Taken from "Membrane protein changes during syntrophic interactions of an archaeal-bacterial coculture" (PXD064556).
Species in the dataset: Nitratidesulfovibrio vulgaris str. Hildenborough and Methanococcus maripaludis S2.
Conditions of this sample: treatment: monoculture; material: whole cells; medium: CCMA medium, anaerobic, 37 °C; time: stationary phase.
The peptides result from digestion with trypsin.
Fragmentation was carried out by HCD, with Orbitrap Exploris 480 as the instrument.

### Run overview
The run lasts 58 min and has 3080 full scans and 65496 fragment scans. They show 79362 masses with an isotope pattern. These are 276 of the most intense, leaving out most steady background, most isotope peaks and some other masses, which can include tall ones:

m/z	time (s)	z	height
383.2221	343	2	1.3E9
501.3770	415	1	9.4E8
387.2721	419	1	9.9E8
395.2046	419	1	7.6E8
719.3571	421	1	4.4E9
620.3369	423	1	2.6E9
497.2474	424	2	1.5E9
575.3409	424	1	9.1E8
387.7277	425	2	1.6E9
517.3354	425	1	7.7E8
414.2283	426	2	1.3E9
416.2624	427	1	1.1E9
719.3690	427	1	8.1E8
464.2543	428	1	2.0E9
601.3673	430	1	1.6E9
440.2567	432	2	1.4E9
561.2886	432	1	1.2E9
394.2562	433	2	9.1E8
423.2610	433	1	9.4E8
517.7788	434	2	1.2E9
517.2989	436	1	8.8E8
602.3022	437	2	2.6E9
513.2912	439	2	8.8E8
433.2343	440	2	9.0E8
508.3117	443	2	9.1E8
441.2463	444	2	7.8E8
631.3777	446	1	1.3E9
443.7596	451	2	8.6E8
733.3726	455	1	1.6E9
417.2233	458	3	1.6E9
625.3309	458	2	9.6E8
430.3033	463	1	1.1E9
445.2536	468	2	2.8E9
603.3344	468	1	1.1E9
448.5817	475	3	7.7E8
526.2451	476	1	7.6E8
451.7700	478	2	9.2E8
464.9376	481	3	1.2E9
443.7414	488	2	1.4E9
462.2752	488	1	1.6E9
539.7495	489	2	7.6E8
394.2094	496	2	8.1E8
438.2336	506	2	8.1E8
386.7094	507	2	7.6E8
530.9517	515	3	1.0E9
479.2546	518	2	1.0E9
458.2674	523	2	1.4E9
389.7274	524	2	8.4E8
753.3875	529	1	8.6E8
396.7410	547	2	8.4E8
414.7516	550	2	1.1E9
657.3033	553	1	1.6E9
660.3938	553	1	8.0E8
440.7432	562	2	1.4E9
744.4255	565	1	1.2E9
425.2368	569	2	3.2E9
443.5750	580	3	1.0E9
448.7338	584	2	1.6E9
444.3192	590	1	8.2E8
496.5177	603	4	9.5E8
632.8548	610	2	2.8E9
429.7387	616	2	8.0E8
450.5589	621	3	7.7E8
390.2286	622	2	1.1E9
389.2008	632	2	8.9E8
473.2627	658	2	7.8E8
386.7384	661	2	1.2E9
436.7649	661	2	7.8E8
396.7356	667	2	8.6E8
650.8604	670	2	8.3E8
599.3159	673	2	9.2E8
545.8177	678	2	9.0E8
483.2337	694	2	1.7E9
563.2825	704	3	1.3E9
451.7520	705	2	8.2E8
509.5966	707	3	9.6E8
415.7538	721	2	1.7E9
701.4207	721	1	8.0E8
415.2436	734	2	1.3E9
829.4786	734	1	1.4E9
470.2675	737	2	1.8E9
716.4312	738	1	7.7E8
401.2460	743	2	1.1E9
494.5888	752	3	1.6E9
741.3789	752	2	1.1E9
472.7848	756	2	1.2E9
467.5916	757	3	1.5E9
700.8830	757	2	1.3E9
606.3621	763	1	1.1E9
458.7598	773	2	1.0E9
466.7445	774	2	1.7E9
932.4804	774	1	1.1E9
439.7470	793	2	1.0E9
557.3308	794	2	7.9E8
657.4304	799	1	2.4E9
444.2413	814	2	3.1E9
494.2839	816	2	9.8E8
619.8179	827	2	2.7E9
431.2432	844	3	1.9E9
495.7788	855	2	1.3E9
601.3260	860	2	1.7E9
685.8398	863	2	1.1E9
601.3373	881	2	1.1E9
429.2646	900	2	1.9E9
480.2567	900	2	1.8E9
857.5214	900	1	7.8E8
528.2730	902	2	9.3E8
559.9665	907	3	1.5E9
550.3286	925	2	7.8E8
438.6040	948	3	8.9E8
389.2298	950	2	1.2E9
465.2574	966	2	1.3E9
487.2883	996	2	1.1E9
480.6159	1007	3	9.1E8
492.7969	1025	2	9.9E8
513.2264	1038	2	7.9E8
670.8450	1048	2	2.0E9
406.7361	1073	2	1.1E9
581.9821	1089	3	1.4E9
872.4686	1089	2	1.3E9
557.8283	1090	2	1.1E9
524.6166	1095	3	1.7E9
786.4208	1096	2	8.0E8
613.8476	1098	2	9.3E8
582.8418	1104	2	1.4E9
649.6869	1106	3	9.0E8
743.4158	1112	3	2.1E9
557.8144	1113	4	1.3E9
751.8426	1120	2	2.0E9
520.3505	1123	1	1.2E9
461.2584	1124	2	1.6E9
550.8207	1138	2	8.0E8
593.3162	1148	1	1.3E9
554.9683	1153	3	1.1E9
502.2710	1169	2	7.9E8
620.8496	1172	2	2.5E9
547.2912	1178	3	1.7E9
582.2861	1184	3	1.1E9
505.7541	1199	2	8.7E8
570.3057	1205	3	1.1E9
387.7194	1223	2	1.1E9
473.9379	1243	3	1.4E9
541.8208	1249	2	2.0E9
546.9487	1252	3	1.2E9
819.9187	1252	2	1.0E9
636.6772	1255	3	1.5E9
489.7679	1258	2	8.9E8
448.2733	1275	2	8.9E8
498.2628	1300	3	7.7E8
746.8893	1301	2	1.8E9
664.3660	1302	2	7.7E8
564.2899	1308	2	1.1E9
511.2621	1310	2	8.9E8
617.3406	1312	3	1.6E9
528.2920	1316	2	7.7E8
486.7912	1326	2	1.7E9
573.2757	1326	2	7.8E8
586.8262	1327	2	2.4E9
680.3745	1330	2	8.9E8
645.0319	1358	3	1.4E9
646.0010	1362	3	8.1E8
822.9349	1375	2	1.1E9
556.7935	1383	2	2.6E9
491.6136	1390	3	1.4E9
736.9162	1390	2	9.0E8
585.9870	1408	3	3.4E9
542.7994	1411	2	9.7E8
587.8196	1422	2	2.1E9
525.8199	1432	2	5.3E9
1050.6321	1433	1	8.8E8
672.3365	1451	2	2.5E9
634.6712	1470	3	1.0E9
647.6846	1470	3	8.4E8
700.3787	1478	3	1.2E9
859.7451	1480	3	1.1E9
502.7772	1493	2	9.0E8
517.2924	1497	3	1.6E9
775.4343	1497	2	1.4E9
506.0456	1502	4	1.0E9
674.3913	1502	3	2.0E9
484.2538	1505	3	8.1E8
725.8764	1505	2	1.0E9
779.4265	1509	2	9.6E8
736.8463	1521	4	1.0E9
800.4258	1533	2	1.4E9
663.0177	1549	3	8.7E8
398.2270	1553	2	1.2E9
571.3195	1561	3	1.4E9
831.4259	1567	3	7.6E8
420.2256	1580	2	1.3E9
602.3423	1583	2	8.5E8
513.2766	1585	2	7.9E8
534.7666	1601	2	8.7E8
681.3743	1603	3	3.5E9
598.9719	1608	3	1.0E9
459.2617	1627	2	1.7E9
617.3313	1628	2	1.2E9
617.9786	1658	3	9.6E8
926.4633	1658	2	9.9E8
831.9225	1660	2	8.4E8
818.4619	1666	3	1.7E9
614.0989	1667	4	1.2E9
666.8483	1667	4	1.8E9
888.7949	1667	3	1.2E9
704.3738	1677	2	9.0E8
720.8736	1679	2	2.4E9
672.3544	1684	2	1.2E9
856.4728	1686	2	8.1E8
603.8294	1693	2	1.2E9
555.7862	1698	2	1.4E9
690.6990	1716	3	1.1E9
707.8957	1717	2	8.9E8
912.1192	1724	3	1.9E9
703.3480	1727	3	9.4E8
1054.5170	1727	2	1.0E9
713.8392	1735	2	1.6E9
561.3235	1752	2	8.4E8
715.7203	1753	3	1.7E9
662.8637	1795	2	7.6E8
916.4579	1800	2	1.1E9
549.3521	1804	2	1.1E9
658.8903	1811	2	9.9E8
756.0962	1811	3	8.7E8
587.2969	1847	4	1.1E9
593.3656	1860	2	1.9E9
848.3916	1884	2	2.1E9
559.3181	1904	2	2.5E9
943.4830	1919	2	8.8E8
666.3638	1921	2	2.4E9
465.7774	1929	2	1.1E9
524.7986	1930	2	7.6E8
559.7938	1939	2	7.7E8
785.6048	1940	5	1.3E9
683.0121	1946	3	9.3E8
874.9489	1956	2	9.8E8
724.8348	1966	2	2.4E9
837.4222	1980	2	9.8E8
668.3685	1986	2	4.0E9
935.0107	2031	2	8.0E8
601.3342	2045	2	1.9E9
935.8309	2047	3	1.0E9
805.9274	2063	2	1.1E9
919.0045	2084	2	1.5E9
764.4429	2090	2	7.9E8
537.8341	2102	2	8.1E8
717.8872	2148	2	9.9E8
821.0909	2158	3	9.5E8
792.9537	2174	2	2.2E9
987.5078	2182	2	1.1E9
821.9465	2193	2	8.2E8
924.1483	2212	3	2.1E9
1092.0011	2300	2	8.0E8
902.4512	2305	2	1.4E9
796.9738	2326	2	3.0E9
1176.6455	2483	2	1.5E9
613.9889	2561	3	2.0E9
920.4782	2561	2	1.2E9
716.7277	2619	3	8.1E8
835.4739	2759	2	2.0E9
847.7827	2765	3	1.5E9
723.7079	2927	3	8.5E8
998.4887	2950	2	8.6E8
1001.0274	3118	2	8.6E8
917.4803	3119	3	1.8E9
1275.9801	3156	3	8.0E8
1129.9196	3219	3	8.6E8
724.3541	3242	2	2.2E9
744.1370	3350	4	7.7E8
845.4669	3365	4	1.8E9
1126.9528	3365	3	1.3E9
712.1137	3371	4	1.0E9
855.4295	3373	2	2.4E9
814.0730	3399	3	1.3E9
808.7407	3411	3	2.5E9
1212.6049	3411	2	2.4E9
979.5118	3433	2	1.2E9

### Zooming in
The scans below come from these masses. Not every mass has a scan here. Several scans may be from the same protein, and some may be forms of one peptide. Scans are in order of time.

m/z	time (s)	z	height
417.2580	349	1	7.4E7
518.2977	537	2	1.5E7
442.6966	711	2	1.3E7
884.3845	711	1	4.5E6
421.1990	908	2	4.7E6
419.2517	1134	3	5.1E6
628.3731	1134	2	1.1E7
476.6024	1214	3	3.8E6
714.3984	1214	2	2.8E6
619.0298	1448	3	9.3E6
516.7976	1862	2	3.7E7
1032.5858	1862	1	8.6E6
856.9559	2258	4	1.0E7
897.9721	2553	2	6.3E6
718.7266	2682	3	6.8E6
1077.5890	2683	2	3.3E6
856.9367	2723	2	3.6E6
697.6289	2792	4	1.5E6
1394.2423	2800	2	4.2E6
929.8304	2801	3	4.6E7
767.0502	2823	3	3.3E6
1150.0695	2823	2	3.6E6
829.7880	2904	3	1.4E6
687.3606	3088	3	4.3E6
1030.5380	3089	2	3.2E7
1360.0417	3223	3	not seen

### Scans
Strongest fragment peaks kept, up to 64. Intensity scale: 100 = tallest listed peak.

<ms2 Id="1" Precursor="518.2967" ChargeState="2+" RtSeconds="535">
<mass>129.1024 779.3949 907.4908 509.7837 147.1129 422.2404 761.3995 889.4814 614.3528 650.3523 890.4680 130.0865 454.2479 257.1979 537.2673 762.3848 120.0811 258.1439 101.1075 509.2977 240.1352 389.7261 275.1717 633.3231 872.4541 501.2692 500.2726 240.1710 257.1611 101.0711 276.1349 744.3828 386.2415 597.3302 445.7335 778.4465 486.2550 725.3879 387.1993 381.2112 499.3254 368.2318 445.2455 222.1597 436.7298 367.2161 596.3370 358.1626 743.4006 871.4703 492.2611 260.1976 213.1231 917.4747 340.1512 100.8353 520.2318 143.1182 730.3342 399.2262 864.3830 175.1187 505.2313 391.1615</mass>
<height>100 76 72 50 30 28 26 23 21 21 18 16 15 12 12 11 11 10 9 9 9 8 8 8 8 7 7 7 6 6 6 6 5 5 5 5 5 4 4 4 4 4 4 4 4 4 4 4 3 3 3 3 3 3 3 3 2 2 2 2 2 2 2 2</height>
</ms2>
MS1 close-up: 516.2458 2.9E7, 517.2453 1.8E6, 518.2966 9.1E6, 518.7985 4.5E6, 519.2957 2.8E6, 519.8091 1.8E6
Matched peaks:
129.1024: y1-H2O
779.3949: y6
907.4908: y7
509.7837: prec-NH3++
147.1129: y1
422.2404: y3
889.4814: b7
614.3528: b5
650.3523: y5
890.4680: y7-NH3
130.0865: y1-NH3
454.2479: y7++
257.1979: b2
537.2673: y4
120.0811: F immonium
258.1439: y2-NH3
101.1075: a1
275.1717: y2
633.3231: y5-NH3
872.4541: b7-NH3
240.1710: b2-NH3
257.1611: y2-H2O
101.0711: Q immonium
276.1349: internal FQ
386.2415: b3
597.3302: b5-NH3
445.7335: y7-NH3++
486.2550: internal KELD
381.2112: b6++
499.3254: b4
368.2318: b3-H2O
445.2455: b7++
436.7298: b7-NH3++
596.3370: b5-H2O
358.1626: internal ELD
871.4703: b7-H2O
340.1512: internal ELD-H2O
505.2313: internal ELDF
391.1615: internal DFQ
Putative peptide: KKELDFQK 99%
Source protein: Phosphoadenosine phosphosulfate reductase (MMP1681, Q6LWM8)

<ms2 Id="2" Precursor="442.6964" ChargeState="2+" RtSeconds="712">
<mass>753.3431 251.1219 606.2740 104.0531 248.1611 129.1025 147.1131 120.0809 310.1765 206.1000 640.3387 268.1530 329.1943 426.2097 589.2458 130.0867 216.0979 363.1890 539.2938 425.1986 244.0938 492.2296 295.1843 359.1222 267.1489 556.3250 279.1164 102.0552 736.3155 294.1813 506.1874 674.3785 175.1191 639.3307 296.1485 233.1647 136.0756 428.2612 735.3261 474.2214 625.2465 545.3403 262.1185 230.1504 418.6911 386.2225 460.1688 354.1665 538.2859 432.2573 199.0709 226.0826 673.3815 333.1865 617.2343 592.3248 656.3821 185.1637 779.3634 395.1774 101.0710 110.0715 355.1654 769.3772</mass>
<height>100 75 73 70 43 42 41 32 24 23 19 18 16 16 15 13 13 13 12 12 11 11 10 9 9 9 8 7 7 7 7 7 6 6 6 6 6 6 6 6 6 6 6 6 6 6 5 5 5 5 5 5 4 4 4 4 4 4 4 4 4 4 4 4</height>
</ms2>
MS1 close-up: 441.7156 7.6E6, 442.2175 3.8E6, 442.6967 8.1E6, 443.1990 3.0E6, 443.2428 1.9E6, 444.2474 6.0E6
Matched peaks:
753.3431: y6
251.1219: a2
606.2740: y5
104.0531: M immonium
248.1611: y2
129.1025: y1-H2O
147.1131: y1
120.0809: F immonium
589.2458: y5-NH3
130.0867: y1-NH3
216.0979: internal NE-CO
363.1890: y3
244.0938: internal NE
492.2296: y4
359.1222: internal NED
279.1164: b2
102.0552: E immonium
736.3155: y6-NH3
506.1874: internal FNED
735.3261: y6-H2O
474.2214: y4-H2O
262.1185: internal FN
230.1504: y2-H2O
460.1688: internal NEDT
226.0826: internal NE-H2O
Putative peptide: MFNEDTK 99%
Source protein: Phosphoadenosine phosphosulfate reductase (MMP1681, Q6LWM8)

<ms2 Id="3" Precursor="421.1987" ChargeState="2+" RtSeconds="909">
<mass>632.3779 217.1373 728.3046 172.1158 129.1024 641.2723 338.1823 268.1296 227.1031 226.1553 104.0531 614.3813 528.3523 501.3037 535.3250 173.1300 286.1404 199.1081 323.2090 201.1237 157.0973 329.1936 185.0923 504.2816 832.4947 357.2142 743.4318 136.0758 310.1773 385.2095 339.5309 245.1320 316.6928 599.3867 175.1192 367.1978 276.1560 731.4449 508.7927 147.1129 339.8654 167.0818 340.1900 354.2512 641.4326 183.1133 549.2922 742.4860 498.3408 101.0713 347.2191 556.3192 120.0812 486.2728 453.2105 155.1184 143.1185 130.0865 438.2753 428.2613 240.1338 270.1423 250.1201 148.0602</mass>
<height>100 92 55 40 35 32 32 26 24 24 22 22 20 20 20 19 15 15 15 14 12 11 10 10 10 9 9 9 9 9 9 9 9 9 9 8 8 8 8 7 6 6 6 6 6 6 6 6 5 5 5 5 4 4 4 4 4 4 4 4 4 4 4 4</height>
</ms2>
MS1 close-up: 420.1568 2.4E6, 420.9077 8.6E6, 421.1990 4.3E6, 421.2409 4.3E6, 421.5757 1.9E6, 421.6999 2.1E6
Matched peaks:
728.3046: y6
641.2723: y5
338.1823: y2
104.0531: M immonium
173.1300: a2
201.1237: b2
136.0758: Y immonium
175.1192: y1
183.1133: b2-H2O
453.2105: y3
240.1338: b3-H2O
Putative peptide: LSGMDYR 99%
Source protein: Phosphoadenosine phosphosulfate reductase (MMP1681, Q6LWM8)
Another precursor seems to contribute: MIPSTVPPKYK [z=3] - y1 147.1129, b2 245.1320, y2 310.1773, y3 438.2753, y4 535.3250, y5 632.3779, y6 731.4449, y7 832.4947

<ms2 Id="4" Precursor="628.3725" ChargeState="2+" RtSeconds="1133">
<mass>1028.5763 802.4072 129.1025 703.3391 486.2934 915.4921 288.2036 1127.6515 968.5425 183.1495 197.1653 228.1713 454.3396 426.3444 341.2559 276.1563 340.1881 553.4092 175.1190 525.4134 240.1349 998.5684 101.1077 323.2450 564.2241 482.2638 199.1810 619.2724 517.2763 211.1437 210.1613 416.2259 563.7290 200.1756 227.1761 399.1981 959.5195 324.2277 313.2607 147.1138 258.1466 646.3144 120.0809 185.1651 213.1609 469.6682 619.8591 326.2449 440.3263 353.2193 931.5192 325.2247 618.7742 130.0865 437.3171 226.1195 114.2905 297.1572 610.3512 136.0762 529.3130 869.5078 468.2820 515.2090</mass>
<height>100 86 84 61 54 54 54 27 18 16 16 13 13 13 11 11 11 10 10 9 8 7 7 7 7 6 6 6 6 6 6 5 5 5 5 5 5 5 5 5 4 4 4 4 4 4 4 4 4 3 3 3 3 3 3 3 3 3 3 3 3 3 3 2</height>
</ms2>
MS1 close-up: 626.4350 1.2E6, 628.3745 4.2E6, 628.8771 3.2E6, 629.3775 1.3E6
Matched peaks:
1028.5763: y9
802.4072: y7
703.3391: y6
915.4921: y8
288.2036: y2
1127.6515: y10
968.5425: b9
228.1713: b2
454.3396: b4
426.3444: a4
341.2559: b3
553.4092: b5
175.1190: y1
525.4134: a5
101.1077: a1
323.2450: b3-H2O
199.1810: internal LI-CO
517.2763: y4
211.1437: b2-NH3
210.1613: b2-H2O
200.1756: a2
227.1761: internal LI
324.2277: b3-NH3
313.2607: a3
646.3144: y5
185.1651: internal VL-CO
213.1609: internal VL
619.8591: prec-NH3++
326.2449: internal VLI
437.3171: b4-NH3
Putative peptide: KVLIVGENDIR 99%
Source protein: Histidine--tRNA ligase (hisS, P60921)

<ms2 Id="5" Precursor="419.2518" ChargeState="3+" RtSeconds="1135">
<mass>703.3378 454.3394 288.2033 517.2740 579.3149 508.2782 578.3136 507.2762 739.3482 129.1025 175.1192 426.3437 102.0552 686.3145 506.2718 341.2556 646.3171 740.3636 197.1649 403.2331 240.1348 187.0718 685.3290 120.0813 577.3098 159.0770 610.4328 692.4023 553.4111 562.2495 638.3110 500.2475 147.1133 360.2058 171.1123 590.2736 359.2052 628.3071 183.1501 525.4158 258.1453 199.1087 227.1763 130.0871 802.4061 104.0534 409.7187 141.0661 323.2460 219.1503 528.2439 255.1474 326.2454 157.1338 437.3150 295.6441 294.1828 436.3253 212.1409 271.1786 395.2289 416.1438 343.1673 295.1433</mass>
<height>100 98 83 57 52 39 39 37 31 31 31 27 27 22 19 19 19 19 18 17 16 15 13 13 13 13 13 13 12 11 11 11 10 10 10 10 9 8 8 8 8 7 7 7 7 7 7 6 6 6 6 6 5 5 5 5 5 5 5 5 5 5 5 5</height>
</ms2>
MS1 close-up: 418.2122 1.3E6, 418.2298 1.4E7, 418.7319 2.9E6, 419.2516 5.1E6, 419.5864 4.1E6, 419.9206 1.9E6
Same neutral mass as scan 4, in a different charge state and at about the same time. The peaks in common include that scan's b4, b5, y1, y2, y4, y5, y6 and y7.
Matched peaks:
703.3378: y6
454.3394: b4
288.2033: y2
517.2740: y4
175.1192: y1
426.3437: a4
102.0552: E immonium
686.3145: y6-NH3
341.2556: b3
646.3171: y5
403.2331: y3
187.0718: internal GE
685.3290: y6-H2O
159.0770: internal GE-CO
610.4328: b6
553.4111: b5
500.2475: y4-NH3
628.3071: y5-H2O
525.4158: a5
227.1763: internal LI
802.4061: y7
323.2460: b3-H2O
326.2454: internal VLI
437.3150: b4-NH3
436.3253: b4-H2O
271.1786: y2-NH3
416.1438: internal GEND
343.1673: y6-H2O++
Putative peptide: KVLIVGENDIR 99%
Source protein: Histidine--tRNA ligase (hisS, P60921)
Another precursor seems to contribute: GSLAFSPR [z=2] - b3 258.1453, y3 359.2052, y4 506.2718, y5 577.3098

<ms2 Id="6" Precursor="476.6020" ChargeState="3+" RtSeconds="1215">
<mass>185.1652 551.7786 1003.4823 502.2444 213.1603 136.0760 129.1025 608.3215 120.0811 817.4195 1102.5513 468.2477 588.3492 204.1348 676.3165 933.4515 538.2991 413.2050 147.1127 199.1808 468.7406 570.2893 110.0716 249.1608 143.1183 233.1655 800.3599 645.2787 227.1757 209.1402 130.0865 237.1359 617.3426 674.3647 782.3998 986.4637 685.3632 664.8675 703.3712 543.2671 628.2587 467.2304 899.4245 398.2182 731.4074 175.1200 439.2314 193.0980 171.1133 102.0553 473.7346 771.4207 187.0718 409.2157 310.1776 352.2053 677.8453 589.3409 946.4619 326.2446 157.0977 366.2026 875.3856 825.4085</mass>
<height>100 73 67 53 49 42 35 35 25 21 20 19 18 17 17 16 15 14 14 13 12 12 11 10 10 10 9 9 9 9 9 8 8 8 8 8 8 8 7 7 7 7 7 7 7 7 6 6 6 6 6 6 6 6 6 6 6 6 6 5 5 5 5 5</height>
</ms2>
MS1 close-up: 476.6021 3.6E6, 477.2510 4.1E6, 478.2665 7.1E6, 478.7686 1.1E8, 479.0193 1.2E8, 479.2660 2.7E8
Matched peaks:
185.1652: a2
551.7786: y10++
1003.4823: y9
502.2444: y9++
213.1603: b2
129.1025: y1-H2O
608.3215: y11++
817.4195: y7
1102.5513: y10
588.3492: y5
204.1348: y2
147.1127: y1
199.1808: internal LI-CO
227.1757: internal LI
130.0865: y1-NH3
986.4637: y9-NH3
685.3632: y6-H2O
664.8675: y12++
703.3712: y6
543.2671: y10-NH3++
102.0553: E immonium
473.7346: y8++
187.0718: internal GE
409.2157: y7++
946.4619: y8
326.2446: b3
157.0977: internal VG
Putative peptide: VLIVGENDIRDGK 99%
Source protein: Histidine--tRNA ligase (hisS, P60921)

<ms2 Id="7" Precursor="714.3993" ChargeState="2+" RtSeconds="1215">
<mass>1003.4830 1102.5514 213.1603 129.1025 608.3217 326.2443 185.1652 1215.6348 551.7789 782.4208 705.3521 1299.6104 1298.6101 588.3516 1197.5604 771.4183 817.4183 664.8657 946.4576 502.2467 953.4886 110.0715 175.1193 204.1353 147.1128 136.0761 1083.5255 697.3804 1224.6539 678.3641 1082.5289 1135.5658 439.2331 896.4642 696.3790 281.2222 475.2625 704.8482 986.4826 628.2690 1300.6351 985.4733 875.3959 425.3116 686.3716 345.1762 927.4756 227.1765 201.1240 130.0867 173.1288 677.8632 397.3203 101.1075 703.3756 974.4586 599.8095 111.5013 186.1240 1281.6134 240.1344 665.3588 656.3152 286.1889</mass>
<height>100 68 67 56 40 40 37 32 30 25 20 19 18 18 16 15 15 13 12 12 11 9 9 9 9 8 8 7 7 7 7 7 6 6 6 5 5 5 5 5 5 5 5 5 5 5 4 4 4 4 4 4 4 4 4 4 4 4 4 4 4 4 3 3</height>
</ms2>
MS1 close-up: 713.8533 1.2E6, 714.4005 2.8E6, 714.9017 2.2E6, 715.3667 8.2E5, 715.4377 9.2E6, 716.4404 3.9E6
Same neutral mass as scan 6, at another charge and at about the same time. The peaks in common include scan 6's y7, y8, y9, y9++, y10, y10++, y11++ and y12++.
Matched peaks:
1003.4830: y9
1102.5514: y10
213.1603: b2
129.1025: y1-H2O
608.3217: y11++
326.2443: b3
185.1652: a2
1215.6348: y11
551.7789: y10++
588.3516: y5
817.4183: y7
664.8657: y12++
946.4576: y8
502.2467: y9++
204.1353: y2
147.1128: y1
1224.6539: b11
475.2625: y4
986.4826: y9-H2O iso1
985.4733: y9-H2O
425.3116: b4
227.1765: internal LI
130.0867: y1-NH3
397.3203: a4
101.1075: K immonium
703.3756: y6
599.8095: y11-NH3++
186.1240: y2-H2O
Putative peptide: VLIVGENDIRDGK 99%
Source protein: Histidine--tRNA ligase (hisS, P60921)

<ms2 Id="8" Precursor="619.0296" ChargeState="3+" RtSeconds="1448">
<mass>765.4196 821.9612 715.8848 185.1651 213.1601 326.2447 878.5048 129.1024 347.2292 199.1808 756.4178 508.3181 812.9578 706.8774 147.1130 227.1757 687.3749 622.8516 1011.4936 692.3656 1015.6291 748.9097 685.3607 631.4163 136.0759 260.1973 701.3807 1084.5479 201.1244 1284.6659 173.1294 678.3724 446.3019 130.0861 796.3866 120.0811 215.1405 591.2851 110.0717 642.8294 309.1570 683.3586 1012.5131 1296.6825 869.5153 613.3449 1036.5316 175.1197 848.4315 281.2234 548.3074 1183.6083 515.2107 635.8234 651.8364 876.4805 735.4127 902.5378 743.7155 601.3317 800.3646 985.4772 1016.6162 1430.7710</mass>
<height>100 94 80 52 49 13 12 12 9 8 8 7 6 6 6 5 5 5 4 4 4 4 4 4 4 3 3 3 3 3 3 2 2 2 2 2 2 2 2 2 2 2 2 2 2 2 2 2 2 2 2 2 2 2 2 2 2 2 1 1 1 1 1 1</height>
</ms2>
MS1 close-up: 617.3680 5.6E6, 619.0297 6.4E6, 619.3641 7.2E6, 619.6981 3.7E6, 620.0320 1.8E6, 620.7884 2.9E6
Compared with scan 6, the neutral mass is about 427.28 Da heavier. Recurring here: that scan's b2, b3 and y1. Moved by the same mass, divided by the ion's charge: that scan's y2 to 631.4163 (y6 here), y5 to 1015.6291 (y9 here), y7++ to 622.8516 (y11++ here), y8++ to 687.3749 (y12++ here), y9 to 1430.7710 (y13 here).
Matched peaks:
765.4196: y14++
821.9612: y15++
715.8848: y13++
185.1651: a2
213.1601: b2
326.2447: b3
878.5048: y16++
129.1024: y1-H2O
347.2292: y3
199.1808: internal LI-CO
756.4178: y14-H2O++
508.3181: y9++
812.9578: y15-H2O++
706.8774: y13-H2O++
147.1130: y1
227.1757: internal LI
687.3749: y12++
622.8516: y11++
1015.6291: y9
631.4163: y6
260.1973: y2
201.1244: internal SL
173.1294: internal SL-CO
678.3724: y12-H2O++
446.3019: y4
130.0861: y1-NH3
215.1405: y4-NH3++
548.3074: y15+++
902.5378: y8
1430.7710: y13
Putative peptide: VLIVGENDIRDGKVSLK 99%
Source protein: Histidine--tRNA ligase (hisS, P60921)

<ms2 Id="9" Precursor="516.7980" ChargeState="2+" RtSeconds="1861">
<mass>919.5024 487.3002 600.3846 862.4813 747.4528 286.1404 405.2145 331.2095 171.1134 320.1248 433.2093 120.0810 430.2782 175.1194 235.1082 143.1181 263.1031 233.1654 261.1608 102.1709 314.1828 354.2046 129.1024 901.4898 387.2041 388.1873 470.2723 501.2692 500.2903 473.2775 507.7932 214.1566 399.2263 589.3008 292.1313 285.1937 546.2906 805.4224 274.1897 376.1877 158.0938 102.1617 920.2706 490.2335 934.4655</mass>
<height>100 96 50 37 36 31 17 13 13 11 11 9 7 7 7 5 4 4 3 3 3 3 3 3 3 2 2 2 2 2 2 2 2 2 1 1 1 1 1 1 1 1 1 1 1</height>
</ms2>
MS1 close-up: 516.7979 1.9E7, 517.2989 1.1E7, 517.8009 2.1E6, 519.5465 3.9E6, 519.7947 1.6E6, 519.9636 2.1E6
Matched peaks:
919.5024: y9
487.3002: y5
600.3846: y6
862.4813: y8
747.4528: y7
286.1404: b3
405.2145: a4
331.2095: y3
171.1134: b2
320.1248: internal GDF
433.2093: b4
120.0810: F immonium
430.2782: y4
175.1194: y1
235.1082: internal DF-CO
143.1181: a2
263.1031: internal DF
233.1654: internal FL-CO
261.1608: internal FL
314.1828: y3-NH3
901.4898: y9-H2O
470.2723: y5-NH3
507.7932: prec-H2O++
546.2906: b5
274.1897: y2
376.1877: internal DFL
158.0938: y1-NH3
Putative peptide: IGDFLGVGVR 99%
Source protein: Phosphoadenosine phosphosulfate reductase (MMP1681, Q6LWM8)

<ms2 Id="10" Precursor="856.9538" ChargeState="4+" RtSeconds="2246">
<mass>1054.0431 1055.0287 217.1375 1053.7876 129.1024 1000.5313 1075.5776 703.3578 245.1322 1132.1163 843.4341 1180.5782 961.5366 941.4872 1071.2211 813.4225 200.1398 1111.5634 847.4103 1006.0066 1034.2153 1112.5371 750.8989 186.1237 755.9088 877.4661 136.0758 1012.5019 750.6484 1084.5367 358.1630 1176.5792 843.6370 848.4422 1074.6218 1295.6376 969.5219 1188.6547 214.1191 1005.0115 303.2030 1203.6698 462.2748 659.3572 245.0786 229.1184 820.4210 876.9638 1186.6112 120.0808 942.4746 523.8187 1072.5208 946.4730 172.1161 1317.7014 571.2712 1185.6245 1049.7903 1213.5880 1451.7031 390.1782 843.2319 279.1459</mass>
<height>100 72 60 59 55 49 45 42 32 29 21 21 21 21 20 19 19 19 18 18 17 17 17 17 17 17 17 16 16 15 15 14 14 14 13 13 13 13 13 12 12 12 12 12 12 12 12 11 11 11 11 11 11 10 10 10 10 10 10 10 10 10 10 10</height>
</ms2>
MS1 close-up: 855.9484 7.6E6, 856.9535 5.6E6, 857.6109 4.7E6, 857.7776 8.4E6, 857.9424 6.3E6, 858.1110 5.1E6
Matched peaks:
129.1024: y1-H2O
703.3578: y18+++
961.5366: b8
941.4872: y16++
1111.5634: y19++
1006.0066: y17++
186.1237: b2
877.4661: y15++ iso1
136.0758: Y immonium
1084.5367: y9
848.4422: b7
1074.6218: b9
303.2030: y3
1203.6698: b10
462.2748: b4
659.3572: b11++
820.4210: y14++
876.9638: y15++
120.0808: F immonium
1317.7014: b11
Putative peptide: GKYIKEELLENPEELNEALKDNFEYIGVK 90%
Source protein: Phosphoadenosine phosphosulfate reductase (MMP1681, Q6LWM8)

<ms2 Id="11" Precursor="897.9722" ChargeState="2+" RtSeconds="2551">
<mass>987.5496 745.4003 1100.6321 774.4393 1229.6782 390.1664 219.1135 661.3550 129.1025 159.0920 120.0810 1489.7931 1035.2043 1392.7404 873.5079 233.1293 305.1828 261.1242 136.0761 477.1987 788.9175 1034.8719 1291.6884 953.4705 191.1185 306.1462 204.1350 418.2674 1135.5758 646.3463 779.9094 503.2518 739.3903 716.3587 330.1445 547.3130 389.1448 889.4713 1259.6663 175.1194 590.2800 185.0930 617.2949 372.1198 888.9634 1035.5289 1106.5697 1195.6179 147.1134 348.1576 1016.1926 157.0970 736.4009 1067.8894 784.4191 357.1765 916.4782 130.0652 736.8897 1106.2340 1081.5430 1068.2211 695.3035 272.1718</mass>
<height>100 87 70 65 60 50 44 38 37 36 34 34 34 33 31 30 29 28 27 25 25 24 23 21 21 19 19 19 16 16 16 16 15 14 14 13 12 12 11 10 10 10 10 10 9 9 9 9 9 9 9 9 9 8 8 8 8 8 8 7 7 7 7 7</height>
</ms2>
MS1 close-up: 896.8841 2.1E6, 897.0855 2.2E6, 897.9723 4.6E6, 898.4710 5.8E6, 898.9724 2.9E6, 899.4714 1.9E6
Matched peaks:
987.5496: y9
745.4003: y13++
1100.6321: y10
774.4393: y7
1229.6782: y11
390.1664: internal PYE
219.1135: b2
661.3550: y6
129.1025: y1-H2O
120.0810: F immonium
1489.7931: y13
1392.7404: y12
873.5079: y8
233.1293: internal PY-CO
305.1828: y3
261.1242: internal PY
136.0761: Y immonium
477.1987: internal SPYE
788.9175: y14++
191.1185: a2
306.1462: b3
204.1350: y2
418.2674: y4
779.9094: y14-H2O++
503.2518: internal PYEI
716.3587: internal PYEINV
330.1445: internal SPY-H2O
547.3130: y5
889.4713: prec-H2O++ iso1
185.0930: internal SP
617.2949: internal PYEIN
888.9634: prec-H2O++
147.1134: y1
348.1576: internal SPY
157.0970: internal SP-CO
736.4009: y13-H2O++
357.1765: internal EIN
736.8897: y13-NH3++
695.3035: b6
Putative peptide: FASPYEINVLNELTGK 99%
Source protein: Phosphoadenosine phosphosulfate reductase (MMP1681, Q6LWM8)

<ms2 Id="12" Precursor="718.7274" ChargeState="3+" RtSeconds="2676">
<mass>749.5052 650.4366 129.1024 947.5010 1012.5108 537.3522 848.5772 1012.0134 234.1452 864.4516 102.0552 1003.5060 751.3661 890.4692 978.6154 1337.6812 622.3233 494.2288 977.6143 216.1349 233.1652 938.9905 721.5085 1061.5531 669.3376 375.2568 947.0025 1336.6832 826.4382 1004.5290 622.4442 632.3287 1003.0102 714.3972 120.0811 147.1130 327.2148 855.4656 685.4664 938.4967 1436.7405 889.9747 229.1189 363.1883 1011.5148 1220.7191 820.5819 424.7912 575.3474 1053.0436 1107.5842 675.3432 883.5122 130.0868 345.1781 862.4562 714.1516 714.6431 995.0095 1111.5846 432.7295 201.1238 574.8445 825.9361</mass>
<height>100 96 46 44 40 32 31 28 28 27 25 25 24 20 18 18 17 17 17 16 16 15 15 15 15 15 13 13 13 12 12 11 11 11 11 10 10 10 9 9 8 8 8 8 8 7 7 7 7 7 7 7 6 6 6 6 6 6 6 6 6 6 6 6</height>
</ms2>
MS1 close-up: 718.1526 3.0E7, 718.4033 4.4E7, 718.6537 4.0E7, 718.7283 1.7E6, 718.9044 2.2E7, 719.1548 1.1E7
Matched peaks:
129.1024: y1-H2O
947.5010: y16++
102.0552: E immonium
890.4692: y15-NH3++
1337.6812: b11-H2O iso1
233.1652: a2
938.9905: b16-H2O++
1336.6832: b11-H2O
1004.5290: b17++
120.0811: F immonium
147.1130: y1
855.4656: y14++
685.4664: y6
938.4967: y16-H2O++
889.9747: y15-H2O++
130.0868: y1-NH3
Putative peptide: FIPSPLYYMIEDPKISLK 60%
Source protein: Phosphoadenosine phosphosulfate reductase (MMP1681, Q6LWM8), if the peptide is right
Another precursor seems to contribute: AVRPLIVVENGASKVTEEILEKMESK [z=4] - y2 234.1452, b3 327.2148, y3 363.1883, y4 494.2288, b5 537.3522, y5 622.3233, b6 650.4366, b7 749.5052, y6 751.3661, b8 848.5772, y7 864.4516, b9 977.6143

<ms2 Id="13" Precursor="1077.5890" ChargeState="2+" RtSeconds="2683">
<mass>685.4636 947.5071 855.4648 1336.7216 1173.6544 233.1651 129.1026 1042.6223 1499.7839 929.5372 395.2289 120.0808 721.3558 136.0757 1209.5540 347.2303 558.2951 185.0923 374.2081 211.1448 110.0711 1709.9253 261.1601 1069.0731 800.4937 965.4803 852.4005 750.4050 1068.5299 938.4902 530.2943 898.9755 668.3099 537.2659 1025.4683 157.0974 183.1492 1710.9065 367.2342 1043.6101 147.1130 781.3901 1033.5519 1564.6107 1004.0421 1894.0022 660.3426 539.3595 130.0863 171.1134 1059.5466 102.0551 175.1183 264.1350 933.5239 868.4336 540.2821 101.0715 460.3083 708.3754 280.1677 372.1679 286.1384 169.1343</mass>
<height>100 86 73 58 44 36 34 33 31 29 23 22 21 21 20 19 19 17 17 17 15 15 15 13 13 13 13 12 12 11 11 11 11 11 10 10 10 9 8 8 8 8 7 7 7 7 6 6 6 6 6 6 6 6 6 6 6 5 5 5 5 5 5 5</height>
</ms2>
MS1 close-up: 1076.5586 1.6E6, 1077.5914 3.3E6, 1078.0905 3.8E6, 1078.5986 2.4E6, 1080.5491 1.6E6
Matched peaks:
685.4636: y6
947.5071: y16++
855.4648: y14++
1336.7216: y11
1173.6544: y10
233.1651: a2
129.1026: y1-H2O
1042.6223: y9
1499.7839: y12
929.5372: y8
395.2289: internal IPSP
120.0808: F immonium
721.3558: internal PSPLYY
136.0757: Y immonium
347.2303: y3
558.2951: internal PSPLY
185.0923: internal PS
374.2081: internal PLY
211.1448: internal IP
1709.9253: y14
261.1601: b2
1069.0731: prec-NH3++
800.4937: y7
750.4050: y12++
938.4902: y16-H2O++
898.9755: y15++
668.3099: internal PLYYM
157.0974: internal PS-CO
183.1492: internal IP-CO
147.1130: y1
1004.0421: y17++
1894.0022: y16
660.3426: y11-NH3++
539.3595: internal PKISL
130.0863: y1-NH3
102.0551: E immonium
460.3083: y4
Putative peptide: FIPSPLYYMIEDPKISLK 99%
Source protein: Phosphoadenosine phosphosulfate reductase (MMP1681, Q6LWM8)

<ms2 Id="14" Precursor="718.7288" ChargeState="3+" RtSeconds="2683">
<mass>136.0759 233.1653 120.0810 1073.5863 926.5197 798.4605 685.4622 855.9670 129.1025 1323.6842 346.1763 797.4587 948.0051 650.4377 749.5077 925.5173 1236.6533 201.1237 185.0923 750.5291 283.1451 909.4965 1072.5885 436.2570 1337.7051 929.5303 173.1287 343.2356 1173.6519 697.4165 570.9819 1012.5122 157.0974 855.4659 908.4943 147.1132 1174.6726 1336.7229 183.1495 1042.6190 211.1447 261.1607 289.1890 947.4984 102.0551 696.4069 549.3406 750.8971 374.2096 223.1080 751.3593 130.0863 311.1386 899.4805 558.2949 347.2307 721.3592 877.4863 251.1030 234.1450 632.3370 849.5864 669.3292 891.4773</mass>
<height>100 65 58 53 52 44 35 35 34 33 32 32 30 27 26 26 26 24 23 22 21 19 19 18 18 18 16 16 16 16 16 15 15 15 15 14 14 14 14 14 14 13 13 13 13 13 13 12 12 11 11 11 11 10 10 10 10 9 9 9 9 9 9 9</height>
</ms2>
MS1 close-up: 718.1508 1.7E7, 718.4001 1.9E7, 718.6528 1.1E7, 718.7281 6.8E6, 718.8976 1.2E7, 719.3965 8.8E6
The same neutral mass as scan 13, in a different charge state and at about the same time. Shared peaks include scan 13's y1, y3, y6, y8, y9, y10, y11 and y14++.
Matched peaks:
136.0759: Y immonium
233.1653: a2
120.0810: F immonium
685.4622: y6
129.1025: y1-H2O
929.5303: y8
343.2356: y6++
1173.6519: y10
855.4659: y14++
147.1132: y1
1336.7229: y11
1042.6190: y9
261.1607: b2
102.0551: E immonium
374.2096: internal PLY
130.0863: y1-NH3
558.2949: internal PSPLY
347.2307: y3
721.3592: internal PSPLYY
Putative peptide: FIPSPLYYMIEDPKISLK 99%
Source protein: Phosphoadenosine phosphosulfate reductase (MMP1681, Q6LWM8)
Another precursor seems to contribute: ISYFQTFLFAAK [z=2] - b2 201.1237, y3 289.1890, y4 436.2570, y5 549.3406, y6 696.4069, y7 797.4587, y8 925.5173, y9 1072.5885

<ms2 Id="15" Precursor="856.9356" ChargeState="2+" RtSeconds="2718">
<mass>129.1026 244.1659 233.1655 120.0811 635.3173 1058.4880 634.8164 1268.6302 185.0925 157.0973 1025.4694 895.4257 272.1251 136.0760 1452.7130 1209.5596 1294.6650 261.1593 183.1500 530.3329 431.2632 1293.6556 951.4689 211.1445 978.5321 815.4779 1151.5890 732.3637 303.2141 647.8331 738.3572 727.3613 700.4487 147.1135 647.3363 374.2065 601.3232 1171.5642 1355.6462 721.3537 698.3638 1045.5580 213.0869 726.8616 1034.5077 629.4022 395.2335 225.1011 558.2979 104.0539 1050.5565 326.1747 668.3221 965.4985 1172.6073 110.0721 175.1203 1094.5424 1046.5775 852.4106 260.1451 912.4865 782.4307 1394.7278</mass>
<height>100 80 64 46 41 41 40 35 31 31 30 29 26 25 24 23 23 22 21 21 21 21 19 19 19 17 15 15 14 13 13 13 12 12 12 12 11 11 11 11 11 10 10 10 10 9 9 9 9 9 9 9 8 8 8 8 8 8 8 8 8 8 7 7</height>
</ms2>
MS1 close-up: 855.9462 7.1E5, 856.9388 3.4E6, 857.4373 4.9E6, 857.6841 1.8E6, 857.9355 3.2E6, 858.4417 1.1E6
Relative to scan 13, this peptide measures about 441.31 Da lighter. The peaks in common include that scan's b2 and y1. Shifted by that mass: that scan's y9 to 601.3232 (y5 here), y10 to 732.3637 (y6 here), y11 to 895.4257 (y7 here), y12 to 1058.4880 (y8 here), y14 to 1268.6302 (y10 here).
Matched peaks:
129.1026: y1-H2O
244.1659: y2
233.1655: a2
120.0811: F immonium
635.3173: y10++ iso1
1058.4880: y8
634.8164: y10++
1268.6302: y10
895.4257: y7
136.0760: Y immonium
1452.7130: y12
261.1593: b2
732.3637: y6
727.3613: y12++ iso1
147.1135: y1
374.2065: internal PLY
601.3232: y5
1171.5642: y9
1355.6462: y11
721.3537: internal PSPLYY
726.8616: y12++
558.2979: internal PSPLY
104.0539: M immonium
1094.5424: b9-H2O
Putative peptide: FIPSPLYYMIEDPK 99%
Source protein: Phosphoadenosine phosphosulfate reductase (MMP1681, Q6LWM8)

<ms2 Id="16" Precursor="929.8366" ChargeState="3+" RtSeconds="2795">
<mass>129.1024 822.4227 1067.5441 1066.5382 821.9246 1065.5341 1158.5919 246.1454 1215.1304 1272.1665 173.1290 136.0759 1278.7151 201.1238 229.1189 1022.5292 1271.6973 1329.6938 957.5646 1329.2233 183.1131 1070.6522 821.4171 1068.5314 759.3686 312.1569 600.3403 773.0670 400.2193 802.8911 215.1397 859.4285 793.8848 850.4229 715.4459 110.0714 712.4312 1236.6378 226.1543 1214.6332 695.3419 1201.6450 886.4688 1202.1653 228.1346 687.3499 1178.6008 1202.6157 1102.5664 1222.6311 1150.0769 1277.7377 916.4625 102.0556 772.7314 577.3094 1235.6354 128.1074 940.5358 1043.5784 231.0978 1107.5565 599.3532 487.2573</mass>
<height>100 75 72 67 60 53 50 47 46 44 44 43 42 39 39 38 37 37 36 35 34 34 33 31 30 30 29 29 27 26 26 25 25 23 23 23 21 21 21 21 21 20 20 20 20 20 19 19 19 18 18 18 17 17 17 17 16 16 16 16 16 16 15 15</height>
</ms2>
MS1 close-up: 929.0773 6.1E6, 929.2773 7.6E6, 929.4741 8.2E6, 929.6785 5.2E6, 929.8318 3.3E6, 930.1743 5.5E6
Matched peaks:
1158.5919: b21++
246.1454: y2
1215.1304: b22++
229.1189: y2-NH3
1271.6973: b23++
957.5646: y8
1070.6522: y9
759.3686: b14++
600.3403: b6
400.2193: b4
802.8911: b15++
859.4285: b16++
793.8848: b15-H2O++
850.4229: b16-H2O++
715.4459: y6
695.3419: b13++
228.1346: y2-H2O
1102.5664: b10
1150.0769: b21-NH3++
102.0556: E immonium
940.5358: y8-NH3
487.2573: b5
Putative peptide: DGKVSLKNMETGEQSLIELKDILNI 99%
Source protein: Histidine--tRNA ligase (hisS, P60921)

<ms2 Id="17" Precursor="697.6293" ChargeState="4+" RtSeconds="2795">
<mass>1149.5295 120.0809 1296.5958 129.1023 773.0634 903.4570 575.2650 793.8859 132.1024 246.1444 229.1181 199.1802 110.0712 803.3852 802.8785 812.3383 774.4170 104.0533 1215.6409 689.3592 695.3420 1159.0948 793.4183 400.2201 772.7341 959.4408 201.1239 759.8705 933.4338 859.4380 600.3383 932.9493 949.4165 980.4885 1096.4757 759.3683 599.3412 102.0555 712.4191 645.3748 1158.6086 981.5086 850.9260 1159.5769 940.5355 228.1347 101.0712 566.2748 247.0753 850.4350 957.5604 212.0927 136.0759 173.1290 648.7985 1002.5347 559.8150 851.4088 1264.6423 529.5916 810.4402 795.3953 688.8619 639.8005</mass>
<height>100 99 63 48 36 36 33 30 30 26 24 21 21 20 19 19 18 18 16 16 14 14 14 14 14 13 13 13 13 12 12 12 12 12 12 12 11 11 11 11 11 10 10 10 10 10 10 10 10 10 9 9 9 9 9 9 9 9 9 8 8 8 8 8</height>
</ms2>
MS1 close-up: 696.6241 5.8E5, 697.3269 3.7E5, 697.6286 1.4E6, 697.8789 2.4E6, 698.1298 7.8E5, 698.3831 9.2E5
The same neutral mass as scan 16, in a different charge state and at about the same time. Recurring here: that scan's b6, b13++, b14++, b15++, b16++, b21++, y2 and y8.
Matched peaks:
773.0634: b21+++ iso1
793.8859: b15-H2O++
132.1024: y1
246.1444: y2
229.1181: y2-NH3
803.3852: b15++ iso1
802.8785: b15++
104.0533: M immonium
695.3420: b13++
400.2201: b4
772.7341: b21+++
759.8705: b14++ iso1
859.4380: b16++
600.3383: b6
980.4885: b18++
759.3683: b14++
102.0555: E immonium
1158.6086: b21++
850.9260: b16-NH3++
940.5355: y8-NH3
228.1347: y2-H2O
101.0712: Q immonium
850.4350: b16-H2O++
957.5604: y8
810.4402: b22+++
Putative peptide: DGKVSLKNMETGEQSLIELKDILNI 99%
Source protein: Histidine--tRNA ligase (hisS, P60921)

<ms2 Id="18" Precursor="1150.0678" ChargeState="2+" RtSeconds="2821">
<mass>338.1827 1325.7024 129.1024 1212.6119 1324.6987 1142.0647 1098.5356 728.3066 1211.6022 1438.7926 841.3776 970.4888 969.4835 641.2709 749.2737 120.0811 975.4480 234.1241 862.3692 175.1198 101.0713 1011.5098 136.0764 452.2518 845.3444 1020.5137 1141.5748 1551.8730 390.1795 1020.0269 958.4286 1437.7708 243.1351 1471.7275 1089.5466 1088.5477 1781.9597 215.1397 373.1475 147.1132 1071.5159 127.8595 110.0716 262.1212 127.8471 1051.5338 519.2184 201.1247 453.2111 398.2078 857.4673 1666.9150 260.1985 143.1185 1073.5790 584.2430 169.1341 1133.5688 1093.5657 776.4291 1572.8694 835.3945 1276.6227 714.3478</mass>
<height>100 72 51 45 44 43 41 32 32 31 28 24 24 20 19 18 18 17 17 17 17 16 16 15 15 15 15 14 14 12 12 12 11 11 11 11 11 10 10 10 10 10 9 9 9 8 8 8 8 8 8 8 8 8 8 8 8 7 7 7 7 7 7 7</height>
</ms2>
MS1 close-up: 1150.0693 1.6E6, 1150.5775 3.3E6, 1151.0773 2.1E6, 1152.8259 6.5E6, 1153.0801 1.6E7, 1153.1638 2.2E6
Relative to scan 3, this peptide measures about 1457.74 Da heavier. Shared peaks include that scan's y1, y2, y3, y5 and y6.
Matched peaks:
338.1827: y2
1212.6119: y10 iso1
1324.6987: y11
1098.5356: y9
728.3066: y6
1211.6022: y10
841.3776: y7
970.4888: y8 iso1
969.4835: y8
641.2709: y5
749.2737: b6
120.0811: F immonium
975.4480: b8
234.1241: a2
862.3692: b7
175.1198: y1
101.0713: Q immonium
136.0764: Y immonium
845.3444: b7-NH3
1141.5748: prec-NH3++
390.1795: b3
958.4286: b8-NH3
1437.7708: y12
243.1351: internal LE
215.1397: internal LE-CO
373.1475: b3-NH3
1071.5159: b9-NH3
262.1212: b2
519.2184: b4
201.1247: internal LS
453.2111: y3
584.2430: y4
Putative peptide: NFQEDDLILLEKLSGMDYR 99%
Source protein: Phosphoadenosine phosphosulfate reductase (MMP1681, Q6LWM8)

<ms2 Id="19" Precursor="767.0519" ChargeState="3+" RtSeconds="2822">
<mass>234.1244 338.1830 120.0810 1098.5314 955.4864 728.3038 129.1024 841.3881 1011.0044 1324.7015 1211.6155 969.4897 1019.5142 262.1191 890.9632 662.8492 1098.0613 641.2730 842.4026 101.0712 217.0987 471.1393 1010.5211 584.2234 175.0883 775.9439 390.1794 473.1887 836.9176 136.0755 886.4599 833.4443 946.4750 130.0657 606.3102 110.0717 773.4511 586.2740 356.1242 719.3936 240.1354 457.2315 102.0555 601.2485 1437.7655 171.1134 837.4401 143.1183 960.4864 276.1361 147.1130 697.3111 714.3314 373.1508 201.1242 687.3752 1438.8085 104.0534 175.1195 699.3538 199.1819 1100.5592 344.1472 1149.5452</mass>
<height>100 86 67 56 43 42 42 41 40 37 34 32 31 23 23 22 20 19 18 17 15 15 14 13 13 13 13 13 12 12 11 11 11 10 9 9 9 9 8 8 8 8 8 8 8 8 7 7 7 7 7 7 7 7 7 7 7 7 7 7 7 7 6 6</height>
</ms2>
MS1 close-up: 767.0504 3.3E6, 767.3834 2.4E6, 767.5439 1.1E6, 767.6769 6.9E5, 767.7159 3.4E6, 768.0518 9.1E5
Same neutral mass as scan 18, at another charge and at about the same time. Recurring here: that scan's y5, y6, y7, y8, y9, y10, y11 and y12.
Matched peaks:
234.1244: a2
338.1830: y2
120.0810: F immonium
1098.5314: y9
955.4864: y16++
728.3038: y6
841.3881: y7
1011.0044: y17-NH3++
1324.7015: y11
1211.6155: y10
969.4897: y8
1019.5142: y17++
262.1191: b2
890.9632: y15++
662.8492: y11++
641.2730: y5
101.0712: Q immonium
1010.5211: y17-H2O++
775.9439: y13++
390.1794: b3
473.1887: internal EDDL
136.0755: Y immonium
833.4443: y14++
946.4750: y16-H2O++
606.3102: y10++
719.3936: y12++
457.2315: internal DDLI
102.0555: E immonium
1437.7655: y12
276.1361: internal FQ
373.1508: b3-NH3
201.1242: internal LS
104.0534: M immonium
175.1195: y1
344.1472: internal DDL
Putative peptide: NFQEDDLILLEKLSGMDYR 99%
Source protein: Phosphoadenosine phosphosulfate reductase (MMP1681, Q6LWM8)

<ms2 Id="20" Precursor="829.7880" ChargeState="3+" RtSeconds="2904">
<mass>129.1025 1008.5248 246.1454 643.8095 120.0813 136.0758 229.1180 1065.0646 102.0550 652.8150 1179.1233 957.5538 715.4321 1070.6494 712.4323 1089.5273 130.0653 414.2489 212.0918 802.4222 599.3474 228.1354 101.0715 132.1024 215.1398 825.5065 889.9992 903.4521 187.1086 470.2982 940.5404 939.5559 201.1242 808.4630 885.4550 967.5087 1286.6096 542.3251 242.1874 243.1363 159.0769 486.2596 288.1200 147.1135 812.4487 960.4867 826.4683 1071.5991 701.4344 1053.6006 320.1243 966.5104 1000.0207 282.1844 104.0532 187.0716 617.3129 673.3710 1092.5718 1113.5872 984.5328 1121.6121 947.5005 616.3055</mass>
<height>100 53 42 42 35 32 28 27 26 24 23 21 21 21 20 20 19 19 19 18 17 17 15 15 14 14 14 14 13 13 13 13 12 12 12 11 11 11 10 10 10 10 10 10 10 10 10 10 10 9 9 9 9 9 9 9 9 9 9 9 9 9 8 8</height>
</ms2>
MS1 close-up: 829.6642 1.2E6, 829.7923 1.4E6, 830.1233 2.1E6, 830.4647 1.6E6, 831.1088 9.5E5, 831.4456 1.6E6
Against scan 16, this peptide measures about 300.15 Da lighter. Recurring here: scan 16's y2, y6, y8 and y9. Moved by the same mass, divided by the ion's charge: that scan's b5 to 187.1086 (b2 here), b10 to 802.4222 (b7 here), b15++ to 652.8150 (b12++ here), b21++ to 1008.5248 (b18++ here), b22++ to 1065.0646 (b19++ here).
Matched peaks:
1008.5248: b18++
246.1454: y2
643.8095: b12-H2O++
229.1180: y2-NH3
1065.0646: b19++
102.0550: E immonium
652.8150: b12++
957.5538: y8
715.4321: y6
1070.6494: y9
1089.5273: b10
802.4222: b7
228.1354: y2-H2O
101.0715: Q immonium
132.1024: y1
215.1398: internal IE-CO
903.4521: b8
187.1086: b2
470.2982: internal LKDI
940.5404: y8-NH3
939.5559: y8-H2O
201.1242: internal SL
885.4550: b8-H2O
1286.6096: b12-H2O
542.3251: b5
242.1874: internal LK
243.1363: internal IE
159.0769: internal TG
486.2596: internal ELKD
288.1200: internal ETG
960.4867: b9
1000.0207: b18-NH3++
282.1844: b3-H2O
104.0532: M immonium
187.0716: internal GE
673.3710: b6
1121.6121: b20++
Putative peptide: VSLKNMETGEQSLIELKDILNI 99%
Source protein: Histidine--tRNA ligase (hisS, P60921)

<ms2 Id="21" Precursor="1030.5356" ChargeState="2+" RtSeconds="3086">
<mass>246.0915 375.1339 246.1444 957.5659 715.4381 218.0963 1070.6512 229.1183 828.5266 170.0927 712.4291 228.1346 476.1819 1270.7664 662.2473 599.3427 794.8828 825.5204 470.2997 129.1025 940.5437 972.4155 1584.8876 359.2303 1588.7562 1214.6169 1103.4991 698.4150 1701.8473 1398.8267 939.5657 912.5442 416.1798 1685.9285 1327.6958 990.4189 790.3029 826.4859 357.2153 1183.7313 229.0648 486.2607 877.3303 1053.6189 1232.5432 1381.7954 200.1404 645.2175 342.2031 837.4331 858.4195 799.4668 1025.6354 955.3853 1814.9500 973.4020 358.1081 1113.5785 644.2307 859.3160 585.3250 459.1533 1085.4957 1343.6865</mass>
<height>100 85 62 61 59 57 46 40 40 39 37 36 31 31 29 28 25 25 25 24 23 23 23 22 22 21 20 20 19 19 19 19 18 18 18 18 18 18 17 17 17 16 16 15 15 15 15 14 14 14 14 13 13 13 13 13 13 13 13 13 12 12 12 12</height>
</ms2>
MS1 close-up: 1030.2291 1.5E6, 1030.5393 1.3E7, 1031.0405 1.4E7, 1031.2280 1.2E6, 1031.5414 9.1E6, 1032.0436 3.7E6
Compared with scan 20, the neutral mass is about 427.29 Da lighter. The peaks in common include that scan's y2, y6, y8 and y9. Moved by the same mass, divided by the ion's charge: that scan's b6 to 246.0915 (b2 here), b7 to 375.1339 (b3 here), b10 to 662.2473 (b6 here), b18++ to 794.8828 (b14++ here).
Matched peaks:
246.0915: b2
375.1339: b3
246.1444: y2
957.5659: y8
715.4381: y6
218.0963: a2
1070.6512: y9
229.1183: y2-NH3
828.5266: y7
228.1346: y2-H2O
476.1819: b4
1270.7664: y11
662.2473: b6
794.8828: b14++
470.2997: internal LKDI
940.5437: y8-NH3
972.4155: b9-H2O
1584.8876: y14
359.2303: y3
1588.7562: b14
1103.4991: b10
698.4150: y6-NH3
1701.8473: b15
1398.8267: y12
416.1798: internal TGEQ
1685.9285: y15
990.4189: b9
790.3029: b7
357.2153: internal LKD
1183.7313: y10
229.0648: b2-NH3
486.2607: internal ELKD
877.3303: b8
1053.6189: y9-NH3
1232.5432: b11
1381.7954: y12-NH3
645.2175: b6-NH3
342.2031: y3-NH3
973.4020: b9-NH3
358.1081: b3-NH3
644.2307: b6-H2O
459.1533: b4-NH3
1085.4957: b10-H2O
Putative peptide: NMETGEQSLIELKDILNI 99%
Source protein: Histidine--tRNA ligase (hisS, P60921)

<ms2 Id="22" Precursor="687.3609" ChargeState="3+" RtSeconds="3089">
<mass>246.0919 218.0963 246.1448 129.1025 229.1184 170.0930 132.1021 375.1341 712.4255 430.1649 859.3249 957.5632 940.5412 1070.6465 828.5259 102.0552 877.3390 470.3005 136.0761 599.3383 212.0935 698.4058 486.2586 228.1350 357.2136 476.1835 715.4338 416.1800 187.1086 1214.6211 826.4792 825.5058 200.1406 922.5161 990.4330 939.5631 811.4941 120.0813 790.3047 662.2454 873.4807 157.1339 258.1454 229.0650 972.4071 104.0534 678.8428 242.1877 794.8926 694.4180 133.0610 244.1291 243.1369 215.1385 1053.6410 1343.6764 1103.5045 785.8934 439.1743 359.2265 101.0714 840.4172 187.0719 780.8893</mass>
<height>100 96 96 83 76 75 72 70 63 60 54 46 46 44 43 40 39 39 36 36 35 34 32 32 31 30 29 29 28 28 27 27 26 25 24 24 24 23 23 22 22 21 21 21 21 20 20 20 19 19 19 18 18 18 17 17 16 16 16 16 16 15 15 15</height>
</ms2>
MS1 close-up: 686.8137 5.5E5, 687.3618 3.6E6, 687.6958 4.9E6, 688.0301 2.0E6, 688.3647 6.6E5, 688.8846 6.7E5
The same neutral mass as scan 21, in a different charge state and at about the same time. Recurring here: scan 21's b9, b10, y2, y3, y6, y7, y8 and y9.
Matched peaks:
246.0919: b2
218.0963: a2
246.1448: y2
229.1184: y2-NH3
132.1021: y1
375.1341: b3
859.3249: b8-H2O
957.5632: y8
940.5412: y8-NH3
1070.6465: y9
828.5259: y7
102.0552: E immonium
877.3390: b8
470.3005: internal LKDI
698.4058: y6-NH3
486.2586: internal ELKD
228.1350: y2-H2O
357.2136: internal LKD
476.1835: b4
715.4338: y6
416.1800: internal TGEQ
990.4330: b9
939.5631: y8-H2O
811.4941: y7-NH3
790.3047: b7
662.2454: b6
229.0650: b2-NH3
972.4071: b9-H2O
104.0534: M immonium
242.1877: internal LK
244.1291: internal KD
1103.5045: b10
359.2265: y3
101.0714: Q immonium
187.0719: internal GE
Putative peptide: NMETGEQSLIELKDILNI 99%
Source protein: Histidine--tRNA ligase (hisS, P60921)

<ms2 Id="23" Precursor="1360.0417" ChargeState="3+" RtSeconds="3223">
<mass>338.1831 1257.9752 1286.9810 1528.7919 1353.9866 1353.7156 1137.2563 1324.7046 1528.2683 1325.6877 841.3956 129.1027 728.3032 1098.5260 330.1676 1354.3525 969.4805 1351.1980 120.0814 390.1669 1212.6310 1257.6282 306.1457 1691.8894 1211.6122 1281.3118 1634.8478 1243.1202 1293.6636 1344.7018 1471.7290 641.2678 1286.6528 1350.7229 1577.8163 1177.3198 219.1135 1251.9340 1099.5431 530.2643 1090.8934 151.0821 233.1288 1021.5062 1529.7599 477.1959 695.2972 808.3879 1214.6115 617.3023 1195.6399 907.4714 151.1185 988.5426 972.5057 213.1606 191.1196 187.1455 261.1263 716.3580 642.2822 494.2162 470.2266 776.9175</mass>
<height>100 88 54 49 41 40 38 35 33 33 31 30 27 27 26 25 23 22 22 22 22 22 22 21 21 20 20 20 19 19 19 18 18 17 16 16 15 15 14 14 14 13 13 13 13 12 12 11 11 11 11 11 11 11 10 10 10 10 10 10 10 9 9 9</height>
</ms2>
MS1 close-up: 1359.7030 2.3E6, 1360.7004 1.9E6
Matched peaks:
338.1831: y2
1286.9810: y33+++ iso1
1324.7046: y11
1528.2683: y26++
841.3956: y7
728.3032: y6
1098.5260: y9
969.4805: y8
120.0814: F immonium
390.1669: internal PYE
1257.6282: y32+++
306.1457: b3
1211.6122: y10
1634.8478: y28++
1243.1202: y21++
1293.6636: y22++
1471.7290: y25++
641.2678: y5
1286.6528: y33+++
1577.8163: y27++
219.1135: b2
1021.5062: b9
477.1959: internal SPYE
695.2972: b6
808.3879: b7
1214.6115: y20++
191.1196: a2
716.3580: internal PYEINV
Putative peptide: FASPYEINVLNELTGKN(deam)FQEDDLILLEKLSGMDYR selected as M+2 70%; else FASPYEINVLNELTGKNFQ(deam)EDDLILLEKLSGMDYR selected as M+2 20%
Source protein: Phosphoadenosine phosphosulfate reductase (MMP1681, Q6LWM8)

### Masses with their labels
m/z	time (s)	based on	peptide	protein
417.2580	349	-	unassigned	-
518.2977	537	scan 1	KKELDFQK	Phosphoadenosine phosphosulfate reductase (Q6LWM8)
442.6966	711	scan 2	MFNEDTK	Phosphoadenosine phosphosulfate reductase (Q6LWM8)
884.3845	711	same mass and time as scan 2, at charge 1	MFNEDTK	Phosphoadenosine phosphosulfate reductase (Q6LWM8)
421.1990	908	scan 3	LSGMDYR	Phosphoadenosine phosphosulfate reductase (Q6LWM8)
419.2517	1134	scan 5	KVLIVGENDIR	hisS
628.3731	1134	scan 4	KVLIVGENDIR	hisS
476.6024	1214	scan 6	VLIVGENDIRDGK	hisS
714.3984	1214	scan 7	VLIVGENDIRDGK	hisS
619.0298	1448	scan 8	VLIVGENDIRDGKVSLK	hisS
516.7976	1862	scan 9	IGDFLGVGVR	Phosphoadenosine phosphosulfate reductase (Q6LWM8)
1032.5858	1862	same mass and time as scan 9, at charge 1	IGDFLGVGVR	Phosphoadenosine phosphosulfate reductase (Q6LWM8)
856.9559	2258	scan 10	GKYIKEELLENPEELNEALKDNFEYIGVK	Phosphoadenosine phosphosulfate reductase (Q6LWM8)
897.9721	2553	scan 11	FASPYEINVLNELTGK	Phosphoadenosine phosphosulfate reductase (Q6LWM8)
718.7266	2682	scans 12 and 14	FIPSPLYYMIEDPKISLK	Phosphoadenosine phosphosulfate reductase (Q6LWM8)
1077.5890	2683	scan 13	FIPSPLYYMIEDPKISLK	Phosphoadenosine phosphosulfate reductase (Q6LWM8)
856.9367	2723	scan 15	FIPSPLYYMIEDPK	Phosphoadenosine phosphosulfate reductase (Q6LWM8)
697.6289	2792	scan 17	DGKVSLKNMETGEQSLIELKDILNI	hisS
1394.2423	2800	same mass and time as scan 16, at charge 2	DGKVSLKNMETGEQSLIELKDILNI	hisS
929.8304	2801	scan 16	DGKVSLKNMETGEQSLIELKDILNI	hisS
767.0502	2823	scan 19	NFQEDDLILLEKLSGMDYR	Phosphoadenosine phosphosulfate reductase (Q6LWM8)
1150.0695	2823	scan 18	NFQEDDLILLEKLSGMDYR	Phosphoadenosine phosphosulfate reductase (Q6LWM8)
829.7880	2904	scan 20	VSLKNMETGEQSLIELKDILNI	hisS
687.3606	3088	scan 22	NMETGEQSLIELKDILNI	hisS
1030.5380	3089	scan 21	NMETGEQSLIELKDILNI	hisS
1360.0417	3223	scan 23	FASPYEINVLNELTGKN(deam)FQEDDLILLEKLSGMDYR selected as M+2 (uncertain)	Phosphoadenosine phosphosulfate reductase (Q6LWM8)

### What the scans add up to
- Scans 1, 2, 3, 9, 10, 11, 13, 14, 15, 18, 19 and 23: 10 peptides of Phosphoadenosine phosphosulfate reductase (MMP1681, Q6LWM8). These scans cover residues 1-42, 66-83, 91-129 and 142-149 of its 428 residues. Scan 12 may belong here too.
- Scans 4, 5, 6, 7, 8, 16, 17, 20, 21 and 22: 6 peptides of Histidine--tRNA ligase (hisS, P60921). These scans cover residues 381-416 of its 416 residues.